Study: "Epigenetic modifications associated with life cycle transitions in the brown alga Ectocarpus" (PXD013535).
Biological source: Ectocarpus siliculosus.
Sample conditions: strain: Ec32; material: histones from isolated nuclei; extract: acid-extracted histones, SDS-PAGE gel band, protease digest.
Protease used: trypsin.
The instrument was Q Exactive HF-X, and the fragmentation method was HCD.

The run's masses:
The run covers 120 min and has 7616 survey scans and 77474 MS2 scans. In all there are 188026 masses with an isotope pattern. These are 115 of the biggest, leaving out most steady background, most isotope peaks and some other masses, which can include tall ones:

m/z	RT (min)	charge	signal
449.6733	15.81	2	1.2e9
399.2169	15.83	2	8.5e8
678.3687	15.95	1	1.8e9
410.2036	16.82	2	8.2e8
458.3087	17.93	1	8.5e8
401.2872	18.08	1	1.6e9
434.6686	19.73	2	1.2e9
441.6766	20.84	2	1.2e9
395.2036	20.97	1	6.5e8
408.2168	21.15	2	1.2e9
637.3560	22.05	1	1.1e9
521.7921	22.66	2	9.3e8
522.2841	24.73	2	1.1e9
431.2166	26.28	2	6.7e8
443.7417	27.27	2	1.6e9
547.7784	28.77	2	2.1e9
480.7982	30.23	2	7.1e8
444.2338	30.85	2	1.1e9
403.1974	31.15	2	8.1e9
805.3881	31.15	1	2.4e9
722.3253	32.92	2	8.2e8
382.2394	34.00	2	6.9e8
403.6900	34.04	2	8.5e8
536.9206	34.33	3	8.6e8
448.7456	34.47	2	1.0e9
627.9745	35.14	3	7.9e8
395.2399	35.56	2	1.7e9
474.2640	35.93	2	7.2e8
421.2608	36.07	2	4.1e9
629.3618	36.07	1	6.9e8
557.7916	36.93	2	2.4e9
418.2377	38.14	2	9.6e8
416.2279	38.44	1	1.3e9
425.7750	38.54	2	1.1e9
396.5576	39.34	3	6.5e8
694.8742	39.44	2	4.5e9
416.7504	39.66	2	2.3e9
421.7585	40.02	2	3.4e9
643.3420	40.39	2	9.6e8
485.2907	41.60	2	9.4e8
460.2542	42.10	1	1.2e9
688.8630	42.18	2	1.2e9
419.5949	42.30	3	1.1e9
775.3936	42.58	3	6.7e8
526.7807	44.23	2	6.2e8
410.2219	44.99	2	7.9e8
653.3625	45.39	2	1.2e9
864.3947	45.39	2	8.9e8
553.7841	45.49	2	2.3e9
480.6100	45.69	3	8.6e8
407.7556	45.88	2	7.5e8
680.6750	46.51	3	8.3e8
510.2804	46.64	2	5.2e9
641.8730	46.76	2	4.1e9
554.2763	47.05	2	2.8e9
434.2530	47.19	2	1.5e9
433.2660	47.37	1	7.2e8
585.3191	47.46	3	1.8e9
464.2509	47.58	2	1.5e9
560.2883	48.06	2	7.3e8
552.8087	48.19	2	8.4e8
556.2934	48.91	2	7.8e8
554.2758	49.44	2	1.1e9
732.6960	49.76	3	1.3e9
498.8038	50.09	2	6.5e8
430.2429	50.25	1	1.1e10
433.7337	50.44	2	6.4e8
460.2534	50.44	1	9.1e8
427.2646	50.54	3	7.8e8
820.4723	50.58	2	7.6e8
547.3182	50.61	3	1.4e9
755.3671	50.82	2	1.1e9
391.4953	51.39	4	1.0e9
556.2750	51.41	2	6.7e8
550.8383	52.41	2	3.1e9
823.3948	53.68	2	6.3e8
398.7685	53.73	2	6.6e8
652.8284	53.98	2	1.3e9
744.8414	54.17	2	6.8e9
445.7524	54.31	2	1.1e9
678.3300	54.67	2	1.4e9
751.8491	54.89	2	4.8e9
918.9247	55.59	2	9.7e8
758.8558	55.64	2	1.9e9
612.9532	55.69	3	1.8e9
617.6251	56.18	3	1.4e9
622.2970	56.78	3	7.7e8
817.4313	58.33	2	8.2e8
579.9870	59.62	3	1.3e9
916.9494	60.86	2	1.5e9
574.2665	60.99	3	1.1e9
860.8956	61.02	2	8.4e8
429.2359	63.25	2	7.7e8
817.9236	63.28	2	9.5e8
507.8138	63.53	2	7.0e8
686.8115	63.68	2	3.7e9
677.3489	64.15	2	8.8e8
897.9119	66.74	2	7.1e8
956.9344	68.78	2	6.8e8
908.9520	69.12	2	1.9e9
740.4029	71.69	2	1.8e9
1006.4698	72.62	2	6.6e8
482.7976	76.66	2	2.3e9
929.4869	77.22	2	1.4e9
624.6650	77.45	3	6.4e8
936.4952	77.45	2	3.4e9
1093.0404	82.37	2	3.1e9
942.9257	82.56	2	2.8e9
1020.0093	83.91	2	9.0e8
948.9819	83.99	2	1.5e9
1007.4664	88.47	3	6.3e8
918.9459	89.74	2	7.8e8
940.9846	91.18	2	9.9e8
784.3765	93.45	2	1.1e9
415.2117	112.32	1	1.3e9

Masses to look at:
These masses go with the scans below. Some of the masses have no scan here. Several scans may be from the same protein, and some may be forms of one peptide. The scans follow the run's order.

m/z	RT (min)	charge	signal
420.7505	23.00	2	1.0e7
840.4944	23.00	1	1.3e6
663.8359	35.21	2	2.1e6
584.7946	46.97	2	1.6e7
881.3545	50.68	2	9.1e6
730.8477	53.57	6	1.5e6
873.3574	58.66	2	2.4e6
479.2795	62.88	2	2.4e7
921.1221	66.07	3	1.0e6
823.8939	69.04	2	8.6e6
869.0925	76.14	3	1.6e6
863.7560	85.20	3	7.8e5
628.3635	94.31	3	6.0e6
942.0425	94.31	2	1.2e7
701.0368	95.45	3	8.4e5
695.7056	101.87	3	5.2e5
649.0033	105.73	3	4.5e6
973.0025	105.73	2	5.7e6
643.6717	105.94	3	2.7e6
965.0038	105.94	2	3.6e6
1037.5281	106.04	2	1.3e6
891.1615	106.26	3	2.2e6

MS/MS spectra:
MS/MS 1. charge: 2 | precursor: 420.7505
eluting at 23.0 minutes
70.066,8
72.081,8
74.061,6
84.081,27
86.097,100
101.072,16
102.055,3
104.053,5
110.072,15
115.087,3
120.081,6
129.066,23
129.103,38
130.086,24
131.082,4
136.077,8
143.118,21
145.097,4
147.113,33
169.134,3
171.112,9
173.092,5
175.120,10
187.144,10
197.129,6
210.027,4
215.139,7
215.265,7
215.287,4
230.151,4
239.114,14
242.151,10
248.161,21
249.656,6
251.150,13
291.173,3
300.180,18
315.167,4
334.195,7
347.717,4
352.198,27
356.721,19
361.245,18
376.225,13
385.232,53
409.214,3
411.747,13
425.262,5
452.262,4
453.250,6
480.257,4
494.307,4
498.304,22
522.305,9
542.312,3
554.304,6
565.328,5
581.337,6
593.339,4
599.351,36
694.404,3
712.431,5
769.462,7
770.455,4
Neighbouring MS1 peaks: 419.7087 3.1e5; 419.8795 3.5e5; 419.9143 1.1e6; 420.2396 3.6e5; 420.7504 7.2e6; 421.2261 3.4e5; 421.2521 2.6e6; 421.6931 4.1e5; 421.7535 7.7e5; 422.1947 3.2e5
Peptide call: AGLTHLTK, probability 99%
Annotation: 86.10: imm(L/I), 385.23: y7 2+, 129.10: y1-H2O, 599.35: y5, 147.11: y1, 352.20: internal LTH, 84.08: imm(K-NH3), 130.09: y1-NH3, 129.07: b2, 498.30: y4, 248.16: y2, 143.12: internal GL-CO, 356.72: y6 2+, 300.18: y5 2+, 361.25: y3, 101.07: a2, 110.07: imm(H), 239.11: internal TH, 376.23: y7-H2O 2+, 251.15: internal HL, 411.75: precursor-H2O 2+, 187.14: internal LT-CO, 242.15: b3, 171.11: internal GL, 215.14: internal LT, 769.46: y7, 581.34: y5-H2O, 249.66: y4 2+, 197.13: internal LT-H2O, 74.06: imm(T), 712.43: y6, 452.26: a5, 593.34: b6, 230.15: y2-H2O, 347.72: y6-H2O 2+, 480.26: b5, 291.17: y5-H2O 2+

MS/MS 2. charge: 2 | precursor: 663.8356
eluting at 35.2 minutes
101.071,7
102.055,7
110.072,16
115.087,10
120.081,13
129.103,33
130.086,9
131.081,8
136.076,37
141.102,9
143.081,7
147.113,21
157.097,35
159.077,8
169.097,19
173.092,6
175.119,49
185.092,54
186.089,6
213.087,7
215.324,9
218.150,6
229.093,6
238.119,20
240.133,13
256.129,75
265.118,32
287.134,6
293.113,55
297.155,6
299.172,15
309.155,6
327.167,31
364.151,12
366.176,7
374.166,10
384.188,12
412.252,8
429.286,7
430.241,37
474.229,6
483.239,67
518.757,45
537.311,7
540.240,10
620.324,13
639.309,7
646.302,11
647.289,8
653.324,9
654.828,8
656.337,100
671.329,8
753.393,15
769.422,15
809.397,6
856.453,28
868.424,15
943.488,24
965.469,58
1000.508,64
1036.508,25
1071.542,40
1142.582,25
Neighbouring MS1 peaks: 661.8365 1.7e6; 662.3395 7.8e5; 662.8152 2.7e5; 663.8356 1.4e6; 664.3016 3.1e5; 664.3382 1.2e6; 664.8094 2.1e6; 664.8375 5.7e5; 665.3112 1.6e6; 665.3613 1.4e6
Peptide call: SPAAGSSLPEPASR, probability 99%
Annotation: 656.34: y6, 256.13: b3, 1000.51: y10, 185.09: b2, 175.12: y1, 1071.54: y11, 430.24: y4, 157.10: a2, 327.17: b4, 856.45: y8, 1142.58: y12, 943.49: y9, 238.12: b3-H2O, 169.10: internal PA, 769.42: y7, 299.17: a4, 240.13: internal PAA, 620.32: y13 2+, 384.19: b5, 115.09: internal AA-CO, 540.24: b7-H2O, 653.32: b8-H2O, 141.10: internal PA-CO, 159.08: internal AS, 654.83: precursor-H2O 2+, 131.08: internal AS-CO, 143.08: internal AA, 366.18: b5-H2O, 102.06: imm(E), 639.31: y6-NH3, 309.16: b4-H2O, 297.16: internal PAAG, 287.13: internal AAGS

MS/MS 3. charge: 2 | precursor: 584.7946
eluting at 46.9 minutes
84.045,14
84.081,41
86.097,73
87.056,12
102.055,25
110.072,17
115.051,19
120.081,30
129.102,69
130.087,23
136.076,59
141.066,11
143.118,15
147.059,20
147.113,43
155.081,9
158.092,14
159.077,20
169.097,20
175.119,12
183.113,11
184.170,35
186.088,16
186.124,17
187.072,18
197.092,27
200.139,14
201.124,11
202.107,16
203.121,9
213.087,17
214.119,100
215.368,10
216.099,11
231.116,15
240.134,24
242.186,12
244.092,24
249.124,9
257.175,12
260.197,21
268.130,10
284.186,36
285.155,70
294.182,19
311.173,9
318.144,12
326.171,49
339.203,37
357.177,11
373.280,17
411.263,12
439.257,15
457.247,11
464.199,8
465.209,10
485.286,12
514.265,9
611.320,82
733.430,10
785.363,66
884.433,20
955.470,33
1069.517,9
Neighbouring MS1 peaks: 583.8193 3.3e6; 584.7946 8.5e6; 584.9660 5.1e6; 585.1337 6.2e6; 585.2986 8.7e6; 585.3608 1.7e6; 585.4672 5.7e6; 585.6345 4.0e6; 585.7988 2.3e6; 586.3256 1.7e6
Peptide call: VNAVC(+71.04)PGYFK, probability 90%
Annotation: 214.12: b2, 611.32: y5, 285.16: b3, 129.10: y1-H2O, 785.36: y6, 136.08: imm(Y), 147.11: y1, 84.08: imm(K-NH3), 955.47: y8, 120.08: imm(F), 197.09: b2-NH3, 130.09: y1-NH3, 884.43: y7, 294.18: y2, 186.12: a2, 186.09: internal NA, 158.09: internal NA-CO, 87.06: imm(N), 318.14: internal PGY, 457.25: y3, 268.13: b3-NH3, 514.27: y4, 1069.52: y9, 155.08: internal PG

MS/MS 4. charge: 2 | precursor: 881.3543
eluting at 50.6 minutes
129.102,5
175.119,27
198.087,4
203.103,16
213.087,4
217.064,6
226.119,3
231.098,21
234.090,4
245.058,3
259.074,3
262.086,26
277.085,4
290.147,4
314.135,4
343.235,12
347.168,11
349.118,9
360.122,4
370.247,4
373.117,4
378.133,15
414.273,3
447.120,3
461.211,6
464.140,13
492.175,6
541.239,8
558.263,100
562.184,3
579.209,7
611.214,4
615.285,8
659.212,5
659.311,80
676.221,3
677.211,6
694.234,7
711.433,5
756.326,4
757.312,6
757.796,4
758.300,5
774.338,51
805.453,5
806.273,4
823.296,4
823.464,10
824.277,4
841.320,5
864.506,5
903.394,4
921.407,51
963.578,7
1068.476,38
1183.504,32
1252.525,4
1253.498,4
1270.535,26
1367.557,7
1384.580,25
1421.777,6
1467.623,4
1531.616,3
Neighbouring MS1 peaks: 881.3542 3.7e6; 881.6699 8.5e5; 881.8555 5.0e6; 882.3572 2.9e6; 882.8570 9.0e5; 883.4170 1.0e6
Peptide call: TEM(+15.99)NSDFFDTPNGDR, probability 99%
Annotation: 558.26: y5, 659.31: y6, 774.34: y7, 921.41: y8, 1068.48: y9, 1183.50: y10, 175.12: y1, 262.09: internal M(+15.99)N, 1270.54: y11, 1384.58: y12, 231.10: b2, 203.10: a2, 378.13: b3, 347.17: y3, 349.12: internal M(+15.99)NS, 541.24: y5-NH3, 694.23: b6, 1367.56: y12-NH3, 579.21: b5, 461.21: y4, 677.21: b6-NH3, 492.18: b4, 757.31: y7-NH3, 758.30: y13-NH3 2+ M+1, 757.80: y13-NH3 2+, 277.09: internal EM(+15.99), 1467.62: y13-CH4SO, 314.14: b3-CH4SO, 756.33: y7-H2O, 360.12: b3-H2O, 1252.53: y11-H2O, 903.39: y8-H2O, 213.09: b2-H2O, 1253.50: y11-NH3, 823.30: b7-H2O, 824.28: b7-NH3, 290.15: y2, 234.09: internal M(+15.99)N-CO, 1531.62: y13, 562.18: b5-NH3, 259.07: internal EM(+15.99)-H2O, 676.22: b6-H2O

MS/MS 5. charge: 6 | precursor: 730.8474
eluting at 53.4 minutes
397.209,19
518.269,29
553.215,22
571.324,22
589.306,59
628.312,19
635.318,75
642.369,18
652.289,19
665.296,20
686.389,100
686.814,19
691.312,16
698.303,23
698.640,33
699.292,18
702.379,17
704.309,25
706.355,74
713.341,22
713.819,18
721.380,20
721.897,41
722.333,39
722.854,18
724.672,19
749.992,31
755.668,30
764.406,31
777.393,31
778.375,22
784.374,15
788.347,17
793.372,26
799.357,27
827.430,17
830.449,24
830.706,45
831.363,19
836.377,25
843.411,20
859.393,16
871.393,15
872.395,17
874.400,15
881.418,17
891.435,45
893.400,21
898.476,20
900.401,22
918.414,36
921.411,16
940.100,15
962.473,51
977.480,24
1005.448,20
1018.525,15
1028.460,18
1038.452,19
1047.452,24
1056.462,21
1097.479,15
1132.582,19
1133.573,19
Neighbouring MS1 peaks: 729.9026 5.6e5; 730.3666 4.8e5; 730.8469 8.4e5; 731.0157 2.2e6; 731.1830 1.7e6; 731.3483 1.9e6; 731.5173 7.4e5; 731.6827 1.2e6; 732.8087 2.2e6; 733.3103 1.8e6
Peptide call: no confident match

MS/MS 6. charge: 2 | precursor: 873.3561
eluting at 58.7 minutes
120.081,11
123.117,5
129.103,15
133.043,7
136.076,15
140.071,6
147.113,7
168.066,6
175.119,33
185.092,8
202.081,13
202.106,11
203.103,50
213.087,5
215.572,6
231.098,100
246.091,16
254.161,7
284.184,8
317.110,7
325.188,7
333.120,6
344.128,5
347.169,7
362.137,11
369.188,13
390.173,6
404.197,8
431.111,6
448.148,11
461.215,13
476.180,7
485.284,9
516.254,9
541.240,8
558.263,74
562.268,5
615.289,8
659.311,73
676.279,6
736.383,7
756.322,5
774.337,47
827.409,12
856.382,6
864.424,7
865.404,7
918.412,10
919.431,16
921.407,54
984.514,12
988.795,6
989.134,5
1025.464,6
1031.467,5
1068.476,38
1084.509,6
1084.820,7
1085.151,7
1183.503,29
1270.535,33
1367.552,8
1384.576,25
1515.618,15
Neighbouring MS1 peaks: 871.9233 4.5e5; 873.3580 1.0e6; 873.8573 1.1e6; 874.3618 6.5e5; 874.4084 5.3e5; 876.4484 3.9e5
Relative to scan 4, this peptide measures about 16.00 Da lighter. Recurring here: scan 4's y5, y6, y7, y8, y9, y10, y11 and y12. Shifted by that mass: that scan's b3 to 362.14, b4 to 476.18, y13 to 1515.62.
Peptide call: TEMNSDFFDTPNGDR, probability 99%
Annotation: 231.10: b2, 558.26: y5, 659.31: y6, 921.41: y8, 203.10: a2, 774.34: y7, 1068.48: y9, 1270.54: y11, 175.12: y1, 1183.50: y10, 1384.58: y12, 246.09: internal MN, 1515.62: y13, 461.22: y4, 202.08: internal NS, 120.08: imm(F), 362.14: b3, 448.15: internal MNSD, 1367.55: y12-NH3, 541.24: y5-NH3, 317.11: internal NSD, 347.17: y3, 476.18: b4, 344.13: b3-H2O, 213.09: b2-H2O, 756.32: y7-H2O

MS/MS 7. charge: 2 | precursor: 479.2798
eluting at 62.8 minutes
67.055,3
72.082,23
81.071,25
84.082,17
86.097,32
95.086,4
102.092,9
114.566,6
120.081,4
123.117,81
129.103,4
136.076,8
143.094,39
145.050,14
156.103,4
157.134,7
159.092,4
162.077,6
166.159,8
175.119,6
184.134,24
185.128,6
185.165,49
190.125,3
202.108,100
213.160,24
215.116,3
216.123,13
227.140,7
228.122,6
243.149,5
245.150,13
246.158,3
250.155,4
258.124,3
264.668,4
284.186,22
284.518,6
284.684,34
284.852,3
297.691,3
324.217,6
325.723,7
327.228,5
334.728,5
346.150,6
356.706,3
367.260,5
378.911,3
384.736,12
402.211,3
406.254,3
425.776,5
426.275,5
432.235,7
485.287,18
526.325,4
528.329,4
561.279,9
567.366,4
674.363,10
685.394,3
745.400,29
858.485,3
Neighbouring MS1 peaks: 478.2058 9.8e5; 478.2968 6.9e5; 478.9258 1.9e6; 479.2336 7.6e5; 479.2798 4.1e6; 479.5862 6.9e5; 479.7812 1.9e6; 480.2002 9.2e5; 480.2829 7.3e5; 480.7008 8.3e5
Peptide call: VLALEWAR, probability 99%
Annotation: 185.17: a2, 86.10: imm(L/I), 745.40: y6, 213.16: b2, 72.08: imm(V), 674.36: y5, 561.28: y4, 432.24: y3, 175.12: y1, 526.33: b5, 159.09: imm(W), 858.49: y7, 246.16: y2

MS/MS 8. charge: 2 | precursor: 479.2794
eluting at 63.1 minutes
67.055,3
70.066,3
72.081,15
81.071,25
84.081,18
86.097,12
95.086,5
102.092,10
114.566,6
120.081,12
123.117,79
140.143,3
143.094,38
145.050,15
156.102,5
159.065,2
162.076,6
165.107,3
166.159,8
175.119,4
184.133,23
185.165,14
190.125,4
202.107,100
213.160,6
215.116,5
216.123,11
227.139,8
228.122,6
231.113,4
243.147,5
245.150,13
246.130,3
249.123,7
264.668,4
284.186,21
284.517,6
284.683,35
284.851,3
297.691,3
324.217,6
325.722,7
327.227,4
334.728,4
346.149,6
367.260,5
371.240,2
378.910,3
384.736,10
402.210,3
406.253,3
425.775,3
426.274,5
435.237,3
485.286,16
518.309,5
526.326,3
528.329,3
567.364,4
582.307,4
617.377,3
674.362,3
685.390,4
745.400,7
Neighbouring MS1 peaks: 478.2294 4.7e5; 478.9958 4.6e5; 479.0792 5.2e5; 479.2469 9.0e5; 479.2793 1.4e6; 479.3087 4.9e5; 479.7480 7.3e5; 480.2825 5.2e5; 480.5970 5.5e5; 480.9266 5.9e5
Same precursor as scan 7 and at about the same time. The peaks in common include that scan's b2, b5, y1, y5 and y6.
Peptide call: VLALEWAR, probability 90%
Annotation: 72.08: imm(V), 185.17: a2, 86.10: imm(L/I), 745.40: y6, 213.16: b2, 175.12: y1, 526.33: b5, 674.36: y5

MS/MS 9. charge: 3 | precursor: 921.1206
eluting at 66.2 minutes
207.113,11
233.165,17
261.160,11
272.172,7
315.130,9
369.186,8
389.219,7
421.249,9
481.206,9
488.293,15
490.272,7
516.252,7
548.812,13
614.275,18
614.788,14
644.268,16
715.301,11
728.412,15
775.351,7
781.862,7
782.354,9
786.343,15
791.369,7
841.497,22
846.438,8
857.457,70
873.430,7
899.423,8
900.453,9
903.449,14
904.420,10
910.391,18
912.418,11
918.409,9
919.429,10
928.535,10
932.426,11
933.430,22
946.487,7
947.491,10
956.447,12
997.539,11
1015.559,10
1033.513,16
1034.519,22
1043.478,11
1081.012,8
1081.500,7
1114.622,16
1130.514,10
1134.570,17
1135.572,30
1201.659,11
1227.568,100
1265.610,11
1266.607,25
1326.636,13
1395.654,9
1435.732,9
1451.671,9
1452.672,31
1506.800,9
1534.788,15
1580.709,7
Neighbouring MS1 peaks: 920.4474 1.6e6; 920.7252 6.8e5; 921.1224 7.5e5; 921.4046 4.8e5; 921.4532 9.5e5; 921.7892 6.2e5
Peptide call: RSGSIINISSVSSM(+15.99)VPSSGLAAYC(+57.02)SSK, probability 99%
Annotation: 1227.57: y12, 841.50: b8, 1114.62: b11, 644.27: y5, 728.41: b7, 1534.79: b15, 786.34: y7, 903.45: b18 2+, 1326.64: y13, 548.81: b11-H2O 2+, 956.45: y9, 997.54: b10-H2O, 1043.48: y10, 715.30: y6, 1201.66: b12, 928.54: b9, 1015.56: b10, 1130.51: y11, 481.21: y4, 421.25: b8 2+, 1506.80: a15, 1435.73: b14, 899.42: y8

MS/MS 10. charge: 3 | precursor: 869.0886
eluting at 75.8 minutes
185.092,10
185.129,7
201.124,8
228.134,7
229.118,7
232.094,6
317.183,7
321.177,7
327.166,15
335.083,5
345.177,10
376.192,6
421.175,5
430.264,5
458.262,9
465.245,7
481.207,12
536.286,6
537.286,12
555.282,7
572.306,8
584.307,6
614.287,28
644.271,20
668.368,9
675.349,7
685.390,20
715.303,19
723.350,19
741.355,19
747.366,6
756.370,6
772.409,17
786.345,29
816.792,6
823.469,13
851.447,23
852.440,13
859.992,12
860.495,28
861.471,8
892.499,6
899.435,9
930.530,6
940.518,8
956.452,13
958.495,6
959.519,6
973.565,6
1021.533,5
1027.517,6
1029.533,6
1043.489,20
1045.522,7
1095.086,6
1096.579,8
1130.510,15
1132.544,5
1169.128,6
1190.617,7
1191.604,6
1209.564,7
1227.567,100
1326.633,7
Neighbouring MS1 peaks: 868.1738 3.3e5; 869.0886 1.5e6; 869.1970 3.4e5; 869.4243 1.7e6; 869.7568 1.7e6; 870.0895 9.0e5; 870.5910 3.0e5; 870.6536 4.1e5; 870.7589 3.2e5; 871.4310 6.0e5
Compared with scan 9, the neutral mass is about 156.10 Da lighter. Shared peaks include that scan's y6, y7, y8, y9, y10, y11, y12 and y13. Moved by the same mass: scan 9's b7 to 572.31 (b6 here), b8 to 685.39 (b7 here).
Peptide call: SGSIINISSVSSM(+15.99)VPSSGLAAYC(+57.02)SSK, probability 99%
Annotation: 1227.57: y12, 786.35: y7, 614.29: y12 2+, 1043.49: y10, 685.39: b7, 644.27: y5, 715.30: y6, 772.41: b8, 1130.51: y11, 327.17: b4-H2O, 956.45: y9, 481.21: y4, 185.09: internal PS, 345.18: b4, 458.26: b5, 899.44: y8, 668.37: b7-NH3, 201.12: internal SI, 572.31: b6, 940.52: b10-H2O, 1209.56: y12-H2O, 555.28: b6-NH3, 228.13: internal IN, 317.18: a4, 321.18: y3, 1326.63: y13, 185.13: internal LA, 232.09: b3, 430.26: a5, 421.18: internal VSSM(+15.99)

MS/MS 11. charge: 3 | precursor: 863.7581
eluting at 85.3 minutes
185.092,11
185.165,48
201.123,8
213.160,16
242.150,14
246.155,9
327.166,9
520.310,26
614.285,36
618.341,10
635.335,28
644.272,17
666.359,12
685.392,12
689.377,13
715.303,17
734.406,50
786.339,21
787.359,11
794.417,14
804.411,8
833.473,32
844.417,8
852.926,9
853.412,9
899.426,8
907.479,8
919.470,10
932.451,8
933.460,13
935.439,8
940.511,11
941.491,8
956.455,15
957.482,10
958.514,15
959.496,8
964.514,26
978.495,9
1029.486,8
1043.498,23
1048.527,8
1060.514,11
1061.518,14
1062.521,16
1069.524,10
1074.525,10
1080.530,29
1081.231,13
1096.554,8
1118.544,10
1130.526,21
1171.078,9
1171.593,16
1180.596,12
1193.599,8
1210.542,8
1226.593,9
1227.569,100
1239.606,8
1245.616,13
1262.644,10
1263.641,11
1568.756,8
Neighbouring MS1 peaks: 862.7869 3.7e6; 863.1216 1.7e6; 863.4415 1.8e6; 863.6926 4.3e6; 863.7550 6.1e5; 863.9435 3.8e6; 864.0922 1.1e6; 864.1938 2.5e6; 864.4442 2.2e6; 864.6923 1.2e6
Compared with scan 10, the neutral mass is about 15.99 Da lighter. Shared peaks include scan 10's y6, y7, y8, y9, y10, y11, y12 and y12 2+.
Peptide call: SGSIINISSVSSMVPSSGLAAYC(+57.02)SSK, probability 90%
Annotation: 1227.57: y12, 614.29: y12 2+, 1043.50: y10, 786.34: y7, 1130.53: y11, 715.30: y6, 644.27: y5, 958.51: b10, 956.46: y9, 242.15: internal GLA, 1245.62: b13-H2O, 685.39: b7, 1263.64: b13, 940.51: b10-H2O, 1171.08: y23-NH3 2+, 327.17: b4-H2O, 1210.54: y12-NH3, 899.43: y8, 941.49: b10-NH3
Likely co-fragmented peptide: VINDNFGIKEALMTTVHAMTATQMVVDGTSKK (4+, m/z 863.44): 213.16: b2, 520.31: y5, 635.34: y6, 734.41: y7, 833.47: y8, 964.51: y9

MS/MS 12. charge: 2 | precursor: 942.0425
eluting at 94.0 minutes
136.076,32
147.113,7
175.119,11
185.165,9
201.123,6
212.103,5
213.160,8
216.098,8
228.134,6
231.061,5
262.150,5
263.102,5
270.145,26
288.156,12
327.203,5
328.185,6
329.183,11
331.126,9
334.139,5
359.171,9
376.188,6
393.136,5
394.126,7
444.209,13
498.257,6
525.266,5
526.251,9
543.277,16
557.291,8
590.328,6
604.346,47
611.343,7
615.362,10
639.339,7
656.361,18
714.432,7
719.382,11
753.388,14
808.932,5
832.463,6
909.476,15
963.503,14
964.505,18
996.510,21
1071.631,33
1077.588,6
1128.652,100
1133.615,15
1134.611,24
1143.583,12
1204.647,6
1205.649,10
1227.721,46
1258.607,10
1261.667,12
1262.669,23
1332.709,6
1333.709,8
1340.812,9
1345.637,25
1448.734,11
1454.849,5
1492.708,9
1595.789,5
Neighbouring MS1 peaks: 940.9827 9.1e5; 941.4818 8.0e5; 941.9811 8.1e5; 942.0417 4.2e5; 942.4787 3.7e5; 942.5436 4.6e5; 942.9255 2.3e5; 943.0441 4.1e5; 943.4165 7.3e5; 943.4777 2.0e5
Peptide call: VLDTNLVGPFLVAQAVAR, probability 99%
Annotation: 1128.65: y11, 1227.72: y12, 1071.63: y10, 656.36: b6, 543.28: b5, 444.21: internal LDTN, 329.18: internal TNL, 175.12: y1, 615.36: y6, 526.25: b5-NH3, 185.17: a2, 331.13: internal DTN, 1340.81: y13, 213.16: b2, 714.43: y7, 639.34: b6-NH3, 328.19: b3, 327.20: internal NLV, 1454.85: y14, 525.27: b5-H2O

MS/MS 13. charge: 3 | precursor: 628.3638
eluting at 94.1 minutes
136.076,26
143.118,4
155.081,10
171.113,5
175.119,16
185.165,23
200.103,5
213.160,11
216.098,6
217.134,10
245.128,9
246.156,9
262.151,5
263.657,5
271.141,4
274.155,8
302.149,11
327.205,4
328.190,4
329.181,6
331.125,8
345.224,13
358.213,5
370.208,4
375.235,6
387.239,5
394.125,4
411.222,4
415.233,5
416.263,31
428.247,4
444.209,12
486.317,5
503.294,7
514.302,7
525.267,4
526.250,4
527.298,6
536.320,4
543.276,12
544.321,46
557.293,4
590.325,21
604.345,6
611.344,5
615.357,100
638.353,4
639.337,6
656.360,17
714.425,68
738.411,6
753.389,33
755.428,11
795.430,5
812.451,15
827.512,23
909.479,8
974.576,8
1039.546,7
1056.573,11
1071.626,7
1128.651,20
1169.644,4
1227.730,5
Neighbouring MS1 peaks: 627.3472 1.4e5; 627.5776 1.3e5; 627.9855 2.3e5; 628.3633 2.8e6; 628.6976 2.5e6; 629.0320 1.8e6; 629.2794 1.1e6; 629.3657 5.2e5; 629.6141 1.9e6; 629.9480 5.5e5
Same neutral mass as scan 12, in a different charge state and at about the same time. The peaks in common include scan 12's b5, b6, y1, y6, y7, y10, y11 and y12.
Peptide call: VLDTNLVGPFLVAQAVAR, probability 99%
Annotation: 615.36: y6, 714.43: y7, 544.32: y5, 416.26: y4, 827.51: y8, 185.17: a2, 1128.65: y11, 656.36: b6, 175.12: y1, 812.45: b8, 345.22: y3, 543.28: b5, 444.21: internal LDTN, 1056.57: b10, 213.16: b2, 302.15: internal GPF, 755.43: b7, 217.13: internal PF-CO, 155.08: internal GP, 245.13: internal PF, 246.16: y2, 331.13: internal DTN, 974.58: y9, 1071.63: y10, 1039.55: b10-NH3, 527.30: y5-NH3, 639.34: b6-NH3, 216.10: internal TN, 329.18: internal TNL, 738.41: b7-NH3, 795.43: b8-NH3, 200.10: internal AQ, 358.21: internal PFL, 415.23: internal GPFL, 171.11: internal VA, 1227.73: y12, 536.32: y10 2+, 327.21: internal NLV, 370.21: internal VAQA, 638.35: b6-H2O, 271.14: internal AQA, 411.22: b4-H2O, 1169.64: b11, 328.19: b3, 143.12: internal VA-CO, 525.27: b5-H2O, 526.25: b5-NH3

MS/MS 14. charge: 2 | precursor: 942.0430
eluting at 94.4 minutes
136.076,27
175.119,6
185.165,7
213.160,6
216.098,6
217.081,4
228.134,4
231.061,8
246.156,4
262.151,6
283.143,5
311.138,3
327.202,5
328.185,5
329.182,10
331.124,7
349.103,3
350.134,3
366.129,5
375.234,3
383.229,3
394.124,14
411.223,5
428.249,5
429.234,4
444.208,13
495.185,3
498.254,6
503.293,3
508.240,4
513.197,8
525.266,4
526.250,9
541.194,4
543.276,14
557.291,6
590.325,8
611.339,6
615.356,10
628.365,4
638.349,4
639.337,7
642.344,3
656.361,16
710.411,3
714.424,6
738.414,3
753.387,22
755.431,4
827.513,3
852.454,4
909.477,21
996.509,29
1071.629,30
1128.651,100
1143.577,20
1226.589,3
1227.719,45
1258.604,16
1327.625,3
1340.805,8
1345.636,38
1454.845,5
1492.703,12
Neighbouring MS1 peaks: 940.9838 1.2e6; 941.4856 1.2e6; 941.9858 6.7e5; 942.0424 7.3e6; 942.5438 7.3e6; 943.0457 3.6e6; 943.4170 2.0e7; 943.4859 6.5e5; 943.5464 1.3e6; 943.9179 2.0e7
The same precursor as scan 12 and at about the same time. Shared peaks include that scan's y1, y6, y7, y10, y11, y12, y13 and y14.
Peptide call: VLDTNLVGPFLVAQAVAR, probability 99%
Annotation: 1128.65: y11, 1227.72: y12, 1071.63: y10, 656.36: b6, 543.28: b5, 444.21: internal LDTN, 615.36: y6, 329.18: internal TNL, 526.25: b5-NH3, 1340.81: y13, 331.12: internal DTN, 639.34: b6-NH3, 185.17: a2, 213.16: b2, 175.12: y1, 714.42: y7, 216.10: internal TN, 428.25: internal TNLV, 1454.85: y14, 327.20: internal NLV, 411.22: b4-H2O, 328.19: b3, 638.35: b6-H2O, 525.27: b5-H2O, 246.16: y2, 217.08: internal DT, 228.13: internal NL, 429.23: b4, 628.37: a6, 755.43: b7, 827.51: y8

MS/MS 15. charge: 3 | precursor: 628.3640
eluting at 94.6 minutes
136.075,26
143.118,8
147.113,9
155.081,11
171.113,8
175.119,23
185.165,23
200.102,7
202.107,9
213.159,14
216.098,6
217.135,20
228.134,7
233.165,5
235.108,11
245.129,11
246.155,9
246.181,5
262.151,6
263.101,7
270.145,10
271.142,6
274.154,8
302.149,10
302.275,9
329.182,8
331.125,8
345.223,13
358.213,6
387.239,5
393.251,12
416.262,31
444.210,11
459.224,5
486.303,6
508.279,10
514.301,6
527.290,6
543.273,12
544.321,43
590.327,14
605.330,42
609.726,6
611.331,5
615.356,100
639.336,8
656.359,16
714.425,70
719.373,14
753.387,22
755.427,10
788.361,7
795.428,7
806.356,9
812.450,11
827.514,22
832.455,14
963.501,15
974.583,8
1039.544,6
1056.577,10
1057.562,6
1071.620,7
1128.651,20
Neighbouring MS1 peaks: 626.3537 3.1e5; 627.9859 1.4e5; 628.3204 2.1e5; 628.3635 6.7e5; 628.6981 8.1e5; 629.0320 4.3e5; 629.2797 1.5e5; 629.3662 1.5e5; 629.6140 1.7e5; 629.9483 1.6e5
The same neutral mass as scan 12, at another charge. Shared peaks include scan 12's b2, b5, b6, y1, y6, y7, y10 and y11.
Peptide call: VLDTNLVGPFLVAQAVAR, probability 99%
Annotation: 615.36: y6, 714.43: y7, 544.32: y5, 416.26: y4, 185.17: a2, 175.12: y1, 827.51: y8, 217.14: internal PF-CO, 1128.65: y11, 656.36: b6, 213.16: b2, 345.22: y3, 543.27: b5, 155.08: internal GP, 444.21: internal LDTN, 245.13: internal PF, 812.45: b8, 755.43: b7, 302.15: internal GPF, 1056.58: b10, 246.16: y2, 329.18: internal TNL, 974.58: y9, 639.34: b6-NH3, 331.13: internal DTN, 171.11: internal VA, 143.12: internal VA-CO, 1071.62: y10, 200.10: internal AQ, 228.13: internal NL, 795.43: b8-NH3, 216.10: internal TN, 271.14: internal AQA, 527.29: y5-NH3, 358.21: internal PFL, 1039.54: b10-NH3

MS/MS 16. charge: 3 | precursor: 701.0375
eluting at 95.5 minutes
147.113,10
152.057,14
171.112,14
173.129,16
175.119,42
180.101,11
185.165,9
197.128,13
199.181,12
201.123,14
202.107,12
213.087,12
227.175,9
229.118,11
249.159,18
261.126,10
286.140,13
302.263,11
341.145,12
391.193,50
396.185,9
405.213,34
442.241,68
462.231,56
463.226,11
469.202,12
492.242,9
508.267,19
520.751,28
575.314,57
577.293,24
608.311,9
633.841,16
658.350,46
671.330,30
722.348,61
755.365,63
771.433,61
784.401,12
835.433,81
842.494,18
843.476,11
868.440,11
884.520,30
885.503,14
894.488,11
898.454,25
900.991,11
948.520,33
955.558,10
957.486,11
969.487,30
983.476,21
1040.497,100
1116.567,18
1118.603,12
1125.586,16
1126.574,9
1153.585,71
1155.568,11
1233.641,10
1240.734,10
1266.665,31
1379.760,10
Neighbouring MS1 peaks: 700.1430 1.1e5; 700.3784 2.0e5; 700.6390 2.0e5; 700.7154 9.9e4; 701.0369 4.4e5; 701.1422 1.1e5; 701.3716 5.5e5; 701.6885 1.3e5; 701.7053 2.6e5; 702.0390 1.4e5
Peptide call: RLGDPSELDGLLLM(+15.99)LASER, probability 99%
Annotation: 1040.50: b10, 835.43: y7, 1153.59: b11, 442.24: b4, 755.37: b7, 722.35: y6, 771.43: y7-CH4SO, 575.31: y5, 462.23: y4, 391.19: y3, 658.35: y6-CH4SO, 175.12: y1, 948.52: y8, 1266.67: b12, 884.52: y8-CH4SO, 520.75: b10 2+, 577.29: b11 2+, 983.48: b9, 633.84: b12 2+, 1125.59: a11, 201.12: internal LD-CO, 171.11: internal LG, 286.14: internal LGD, 199.18: internal LL-CO, 213.09: internal DP, 868.44: b8, 229.12: internal LD, 1233.64: y11, 261.13: internal LM(+15.99), 1379.76: b13, 492.24: b9 2+, 608.31: b6-H2O, 227.18: internal LL

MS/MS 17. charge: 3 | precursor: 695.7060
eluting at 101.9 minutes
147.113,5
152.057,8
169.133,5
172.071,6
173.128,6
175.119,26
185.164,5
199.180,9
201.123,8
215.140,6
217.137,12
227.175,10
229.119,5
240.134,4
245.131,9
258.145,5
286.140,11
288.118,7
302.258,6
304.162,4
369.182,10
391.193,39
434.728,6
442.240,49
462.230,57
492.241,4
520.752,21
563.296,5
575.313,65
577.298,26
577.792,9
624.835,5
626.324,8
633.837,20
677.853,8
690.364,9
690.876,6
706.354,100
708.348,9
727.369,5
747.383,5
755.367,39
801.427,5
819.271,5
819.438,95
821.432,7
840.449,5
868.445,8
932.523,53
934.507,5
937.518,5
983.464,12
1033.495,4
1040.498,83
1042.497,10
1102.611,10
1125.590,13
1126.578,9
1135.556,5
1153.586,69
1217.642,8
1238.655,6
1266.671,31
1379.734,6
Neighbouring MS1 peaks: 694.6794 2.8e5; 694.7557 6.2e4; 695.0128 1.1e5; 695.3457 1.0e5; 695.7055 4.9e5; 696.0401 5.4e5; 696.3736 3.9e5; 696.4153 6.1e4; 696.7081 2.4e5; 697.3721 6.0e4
Compared with scan 16, this peptide measures about 15.99 Da lighter. Shared peaks include scan 16's b11, b11 2+, b12, b12 2+, y1, y3, y4 and y5. Shifted by that mass: that scan's y6 to 706.35, y7 to 819.44, y8 to 932.52, y11 to 1217.64.
Peptide call: RLGDPSELDGLLLMLASER, probability 99%
Annotation: 706.35: y6, 819.44: y7, 1040.50: b10, 1153.59: b11, 575.31: y5, 462.23: y4, 932.52: y8, 442.24: b4, 391.19: y3, 755.37: b7, 1266.67: b12, 577.30: b11 2+, 175.12: y1, 520.75: b10 2+, 633.84: b12 2+, 1125.59: a11, 217.14: internal LM-CO, 286.14: internal LGD, 227.18: internal LL, 369.18: b7-H2O 2+, 199.18: internal LL-CO, 245.13: internal LM, 868.45: b8, 1217.64: y11, 626.32: b6, 201.12: internal LD-CO, 288.12: internal ASE, 434.73: b8 2+, 229.12: internal LD, 624.84: b12-H2O 2+, 747.38: b14-NH3 2+, 727.37: a7, 801.43: y7-H2O, 492.24: b9 2+, 304.16: y2

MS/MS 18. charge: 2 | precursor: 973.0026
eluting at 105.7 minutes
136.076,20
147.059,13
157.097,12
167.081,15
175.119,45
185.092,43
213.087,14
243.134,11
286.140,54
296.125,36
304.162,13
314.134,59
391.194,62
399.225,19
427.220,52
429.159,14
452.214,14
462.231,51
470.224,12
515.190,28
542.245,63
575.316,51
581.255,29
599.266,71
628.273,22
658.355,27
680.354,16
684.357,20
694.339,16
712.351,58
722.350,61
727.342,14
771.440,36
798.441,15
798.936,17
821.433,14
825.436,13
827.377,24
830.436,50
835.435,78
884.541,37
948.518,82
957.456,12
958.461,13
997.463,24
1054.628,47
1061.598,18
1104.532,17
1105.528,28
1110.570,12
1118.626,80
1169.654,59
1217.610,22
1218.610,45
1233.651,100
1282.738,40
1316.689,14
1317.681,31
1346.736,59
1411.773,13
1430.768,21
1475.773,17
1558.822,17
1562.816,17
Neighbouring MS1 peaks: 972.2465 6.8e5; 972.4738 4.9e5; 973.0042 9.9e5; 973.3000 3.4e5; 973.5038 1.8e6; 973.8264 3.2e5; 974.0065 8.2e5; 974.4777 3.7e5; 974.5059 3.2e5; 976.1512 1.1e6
Relative to scan 16, the neutral mass is about 156.10 Da lighter. The peaks in common include that scan's y1, y3, y4, y5, y6, y7, y8 and y11. Shifted by that mass: that scan's b4 to 286.14 (b3 here), b7 to 599.27 (b6 here), b8 to 712.35 (b7 here), b9 to 827.38 (b8 here), b12 to 1110.57 (b11 here).
Peptide call: LGDPSELDGLLLM(+15.99)LASER, probability 99%
Annotation: 1233.65: y11, 948.52: y8, 1118.63: y10, 835.44: y7, 599.27: b6, 542.25: internal PSELD, 391.19: y3, 722.35: y6, 1169.65: y11-CH4SO, 1346.74: y12, 314.13: internal PSE, 712.35: b7, 286.14: b3, 427.22: internal PSEL, 575.32: y5, 462.23: y4, 830.44: y15 2+, 1054.63: y10-CH4SO, 175.12: y1, 185.09: internal PS, 1282.74: y12-CH4SO, 296.13: internal PSE-H2O, 771.44: y7-CH4SO, 581.26: b6-H2O, 658.36: y6-CH4SO, 827.38: b8, 684.36: a7, 399.23: internal LDGL, 1061.60: y9, 1475.77: y13, 1562.82: y14, 798.94: y15-CH4SO 2+ M+1, 694.34: b7-H2O, 167.08: internal PS-H2O, 798.44: y15-CH4SO 2+, 821.43: y15-H2O 2+, 429.16: internal DPSE, 213.09: internal DP, 452.21: b5-H2O, 1411.77: y13-CH4SO, 304.16: y2, 157.10: internal PS-CO, 1110.57: b11, 470.22: b5, 243.13: internal EL

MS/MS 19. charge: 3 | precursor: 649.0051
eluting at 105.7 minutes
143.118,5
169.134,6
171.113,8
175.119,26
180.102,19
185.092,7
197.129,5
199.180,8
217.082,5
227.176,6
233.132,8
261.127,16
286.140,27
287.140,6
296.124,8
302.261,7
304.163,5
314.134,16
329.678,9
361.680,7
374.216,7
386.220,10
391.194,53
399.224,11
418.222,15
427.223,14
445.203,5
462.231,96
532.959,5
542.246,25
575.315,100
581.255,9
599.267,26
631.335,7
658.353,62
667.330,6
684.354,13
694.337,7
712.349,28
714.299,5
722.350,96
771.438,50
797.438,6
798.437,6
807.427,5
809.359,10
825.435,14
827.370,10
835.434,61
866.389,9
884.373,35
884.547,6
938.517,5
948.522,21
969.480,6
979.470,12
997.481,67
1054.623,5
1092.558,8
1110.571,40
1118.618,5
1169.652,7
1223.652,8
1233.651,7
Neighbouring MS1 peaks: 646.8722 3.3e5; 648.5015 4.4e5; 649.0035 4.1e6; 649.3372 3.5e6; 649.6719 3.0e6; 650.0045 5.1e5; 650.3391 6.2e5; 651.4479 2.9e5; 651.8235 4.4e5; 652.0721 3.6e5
Same neutral mass as scan 18, at another charge and at about the same time. Shared peaks include that scan's y3, y4, y5, y6, y7, y8, y10 and y11.
Peptide call: LGDPSELDGLLLM(+15.99)LASER, probability 99%
Annotation: 575.32: y5, 462.23: y4, 722.35: y6, 997.48: b10, 658.35: y6-CH4SO, 835.43: y7, 391.19: y3, 771.44: y7-CH4SO, 1110.57: b11, 712.35: b7, 286.14: b3, 175.12: y1, 599.27: b6, 542.25: internal PSELD, 948.52: y8, 314.13: internal PSE, 261.13: internal LM(+15.99), 418.22: y7 2+, 684.35: a7, 979.47: b10-H2O, 399.22: internal LDGL, 386.22: y7-CH4SO 2+, 581.26: b6-H2O, 866.39: b9-H2O, 329.68: y6-CH4SO 2+, 199.18: internal LL-CO, 296.12: internal PSE-H2O, 1092.56: b11-H2O, 171.11: b2, 1223.65: b12, 233.13: internal LM(+15.99)-CO, 361.68: y6 2+, 1233.65: y11, 694.34: b7-H2O, 1169.65: y11-CH4SO, 185.09: internal PS, 227.18: internal LL, 143.12: a2, 1118.62: y10, 304.16: y2, 445.20: y4-NH3, 1054.62: y10-CH4SO, 217.08: internal SE

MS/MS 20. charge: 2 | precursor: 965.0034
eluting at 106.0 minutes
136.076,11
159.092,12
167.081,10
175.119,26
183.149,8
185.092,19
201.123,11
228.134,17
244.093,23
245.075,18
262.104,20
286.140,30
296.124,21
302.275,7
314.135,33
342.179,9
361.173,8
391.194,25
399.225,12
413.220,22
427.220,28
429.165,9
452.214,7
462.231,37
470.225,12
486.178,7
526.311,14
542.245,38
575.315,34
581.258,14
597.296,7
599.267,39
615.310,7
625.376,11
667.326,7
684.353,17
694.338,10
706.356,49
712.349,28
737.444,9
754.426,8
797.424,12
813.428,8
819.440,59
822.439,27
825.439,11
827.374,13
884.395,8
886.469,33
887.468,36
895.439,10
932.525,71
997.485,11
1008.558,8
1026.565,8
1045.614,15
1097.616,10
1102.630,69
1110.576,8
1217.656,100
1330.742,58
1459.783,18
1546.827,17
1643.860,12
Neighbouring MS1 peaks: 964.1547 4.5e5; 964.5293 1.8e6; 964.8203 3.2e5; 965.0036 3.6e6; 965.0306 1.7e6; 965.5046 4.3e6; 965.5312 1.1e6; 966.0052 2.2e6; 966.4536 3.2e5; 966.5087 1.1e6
Compared with scan 18, the neutral mass is about 16.00 Da lighter. Recurring here: that scan's b6, b7, b8, b11, y1, y3, y4 and y5. Moved by the same mass: that scan's y6 to 706.36, y7 to 819.44, y8 to 932.53, y9 to 1045.61, y10 to 1102.63.
Peptide call: LGDPSELDGLLLMLASER, probability 99%
Annotation: 1217.66: y11, 932.53: y8, 1102.63: y10, 819.44: y7, 1330.74: y12, 706.36: y6, 599.27: b6, 542.25: internal PSELD, 462.23: y4, 575.32: y5, 314.14: internal PSE, 286.14: b3, 712.35: b7, 427.22: internal PSEL, 822.44: y15 2+, 175.12: y1, 391.19: y3, 296.12: internal PSE-H2O, 185.09: internal PS, 1459.78: y13, 684.35: a7, 1546.83: y14, 1045.61: y9, 581.26: b6-H2O, 827.37: b8, 399.23: internal LDGL, 1643.86: y15, 470.23: b5, 997.49: b10, 694.34: b7-H2O, 167.08: internal PS-H2O, 429.17: internal DPSE, 813.43: y15-H2O 2+, 1110.58: b11, 884.40: b9, 452.21: b5-H2O

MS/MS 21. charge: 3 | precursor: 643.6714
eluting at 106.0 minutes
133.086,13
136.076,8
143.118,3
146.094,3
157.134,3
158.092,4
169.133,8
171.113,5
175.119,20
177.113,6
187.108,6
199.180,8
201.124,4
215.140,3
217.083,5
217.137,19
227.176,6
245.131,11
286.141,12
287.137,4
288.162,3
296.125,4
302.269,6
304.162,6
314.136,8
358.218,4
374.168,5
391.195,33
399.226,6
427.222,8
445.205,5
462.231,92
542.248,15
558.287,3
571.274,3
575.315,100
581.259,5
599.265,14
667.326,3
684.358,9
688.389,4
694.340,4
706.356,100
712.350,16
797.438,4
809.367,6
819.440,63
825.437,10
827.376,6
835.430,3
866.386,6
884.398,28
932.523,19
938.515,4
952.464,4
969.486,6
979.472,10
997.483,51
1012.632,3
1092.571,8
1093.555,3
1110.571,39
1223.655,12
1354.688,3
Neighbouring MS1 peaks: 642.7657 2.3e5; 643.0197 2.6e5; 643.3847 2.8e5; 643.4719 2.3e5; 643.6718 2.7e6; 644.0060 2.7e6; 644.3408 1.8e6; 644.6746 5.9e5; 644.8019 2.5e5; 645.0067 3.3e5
Same neutral mass as scan 20, in a different charge state and at about the same time. Shared peaks include that scan's b11, y1, y3, y4, y5, y6, y7 and y8.
Peptide call: LGDPSELDGLLLMLASER, probability 99%
Annotation: 706.36: y6, 575.32: y5, 462.23: y4, 819.44: y7, 997.48: b10, 1110.57: b11, 391.20: y3, 884.40: b9, 175.12: y1, 217.14: internal LM-CO, 932.52: y8, 712.35: b7, 542.25: internal PSELD, 599.27: b6, 1223.66: b12, 286.14: b3, 245.13: internal LM, 979.47: b10-H2O, 684.36: a7, 314.14: internal PSE, 199.18: internal LL-CO, 427.22: internal PSEL, 1092.57: b11-H2O, 227.18: internal LL, 827.38: b8, 399.23: internal LDGL, 969.49: a10, 866.39: b9-H2O, 809.37: b8-H2O, 304.16: y2, 581.26: b6-H2O, 374.17: y3-NH3, 171.11: b2, 217.08: internal SE, 445.21: y4-NH3, 287.14: y2-NH3, 158.09: y1-NH3, 694.34: b7-H2O, 358.22: internal LLM, 296.13: internal PSE-H2O, 1354.69: b13, 143.12: a2, 558.29: y5-NH3, 571.27: a6, 288.16: y5 2+

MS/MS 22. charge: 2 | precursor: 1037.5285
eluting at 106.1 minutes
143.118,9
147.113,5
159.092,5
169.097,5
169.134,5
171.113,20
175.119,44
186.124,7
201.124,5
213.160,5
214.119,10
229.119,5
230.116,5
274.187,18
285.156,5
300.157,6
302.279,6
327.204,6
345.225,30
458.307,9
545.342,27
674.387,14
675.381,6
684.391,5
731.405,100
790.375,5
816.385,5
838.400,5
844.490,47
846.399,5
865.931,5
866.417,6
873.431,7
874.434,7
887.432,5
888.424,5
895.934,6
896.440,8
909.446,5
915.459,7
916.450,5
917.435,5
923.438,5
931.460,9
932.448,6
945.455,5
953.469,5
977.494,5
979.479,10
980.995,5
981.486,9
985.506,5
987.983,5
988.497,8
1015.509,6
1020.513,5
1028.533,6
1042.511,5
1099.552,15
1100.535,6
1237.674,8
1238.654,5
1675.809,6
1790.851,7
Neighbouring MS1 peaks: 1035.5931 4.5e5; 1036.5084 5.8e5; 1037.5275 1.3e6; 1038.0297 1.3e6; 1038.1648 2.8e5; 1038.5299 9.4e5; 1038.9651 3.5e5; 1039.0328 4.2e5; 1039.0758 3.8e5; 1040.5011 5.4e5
Peptide call: no reliable match

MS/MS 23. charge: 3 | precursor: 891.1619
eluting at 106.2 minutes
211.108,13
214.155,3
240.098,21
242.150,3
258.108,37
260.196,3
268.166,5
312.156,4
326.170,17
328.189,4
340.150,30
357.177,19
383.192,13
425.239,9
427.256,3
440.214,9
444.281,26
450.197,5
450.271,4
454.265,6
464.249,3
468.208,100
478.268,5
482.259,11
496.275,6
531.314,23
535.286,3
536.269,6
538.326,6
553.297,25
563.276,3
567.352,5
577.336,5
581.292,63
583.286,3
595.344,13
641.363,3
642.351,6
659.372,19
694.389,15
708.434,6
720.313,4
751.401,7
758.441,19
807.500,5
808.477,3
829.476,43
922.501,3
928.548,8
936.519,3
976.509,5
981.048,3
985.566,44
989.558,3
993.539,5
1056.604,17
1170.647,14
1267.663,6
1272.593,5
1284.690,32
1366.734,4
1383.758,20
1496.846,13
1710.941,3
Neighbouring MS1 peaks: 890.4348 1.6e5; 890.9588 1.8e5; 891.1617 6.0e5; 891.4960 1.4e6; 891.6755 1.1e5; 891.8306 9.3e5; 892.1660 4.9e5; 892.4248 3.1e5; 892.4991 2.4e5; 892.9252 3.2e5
Peptide call: (-17.03)-QVEQILGPIDVLVNNAGVAVQSPSLK, probability 99%
Annotation: 468.21: b4, 581.29: b5, 985.57: y10, 829.48: y8, 258.11: internal EQ, 1284.69: y13, 340.15: b3, 444.28: y4, 553.30: a5, 531.31: y5, 240.10: internal EQ-H2O, 1383.76: y14, 659.37: y6, 758.44: y7, 357.18: internal VEQ, 1056.60: y11, 326.17: internal PID, 1170.65: y12, 383.19: internal GPID, 211.11: b2, 1496.85: y15, 440.21: a4, 425.24: internal PIDV, 928.55: y9, 751.40: b7, 642.35: y6-NH3, 538.33: internal PIDVL, 1267.66: y13-NH3, 268.17: internal LGP, 450.20: b4-H2O, 328.19: internal IDV, 312.16: a3, 1366.73: y14-NH3, 563.28: b5-H2O, 1710.94: y17, 214.16: internal QI-CO, 641.36: y6-H2O, 989.56: y20 2+, 242.15: internal QI, 427.26: y4-NH3, 260.20: y2

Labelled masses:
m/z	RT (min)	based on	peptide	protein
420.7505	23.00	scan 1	AGLTHLTK	mxcC
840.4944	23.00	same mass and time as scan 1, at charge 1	AGLTHLTK	mxcC
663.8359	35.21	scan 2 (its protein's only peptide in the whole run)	SPAAGSSLPEPASR	MAPK (rests on one peptide)
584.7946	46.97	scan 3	VNAVC(+71.04)PGYFK	mxcC
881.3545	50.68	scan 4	TEM(+15.99)NSDFFDTPNGDR	mxcC
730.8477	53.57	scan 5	not assigned	-
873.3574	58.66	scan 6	TEMNSDFFDTPNGDR	mxcC
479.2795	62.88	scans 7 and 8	VLALEWAR	mxcC
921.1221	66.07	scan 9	RSGSIINISSVSSM(+15.99)VPSSGLAAYC(+57.02)SSK	mxcC
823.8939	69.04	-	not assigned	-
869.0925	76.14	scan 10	SGSIINISSVSSM(+15.99)VPSSGLAAYC(+57.02)SSK	mxcC
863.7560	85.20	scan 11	SGSIINISSVSSMVPSSGLAAYC(+57.02)SSK	mxcC
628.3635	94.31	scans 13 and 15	VLDTNLVGPFLVAQAVAR	mxcC
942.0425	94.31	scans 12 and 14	VLDTNLVGPFLVAQAVAR	mxcC
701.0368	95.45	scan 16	RLGDPSELDGLLLM(+15.99)LASER	mxcC
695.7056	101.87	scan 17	RLGDPSELDGLLLMLASER	mxcC
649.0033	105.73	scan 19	LGDPSELDGLLLM(+15.99)LASER	mxcC
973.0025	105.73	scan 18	LGDPSELDGLLLM(+15.99)LASER	mxcC
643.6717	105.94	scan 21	LGDPSELDGLLLMLASER	mxcC
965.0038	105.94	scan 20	LGDPSELDGLLLMLASER	mxcC
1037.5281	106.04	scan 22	not assigned	-
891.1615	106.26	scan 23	(-17.03)-QVEQILGPIDVLVNNAGVAVQSPSLK	mxcC

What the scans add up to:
- Scans 1, 3, 4, 6, 7, 8, 9, 10, 11, 12, 13, 14, 15, 16, 17, 18, 19, 20, 21 and 23: 10 peptides of 2,3-dihydro-2,3-dihydroxybenzoate dehydrogenase (mxcC, D8LFB6). These scans cover residues 83-108, 117-134, 141-183, 188-212 and 221-239 of its 260 residues.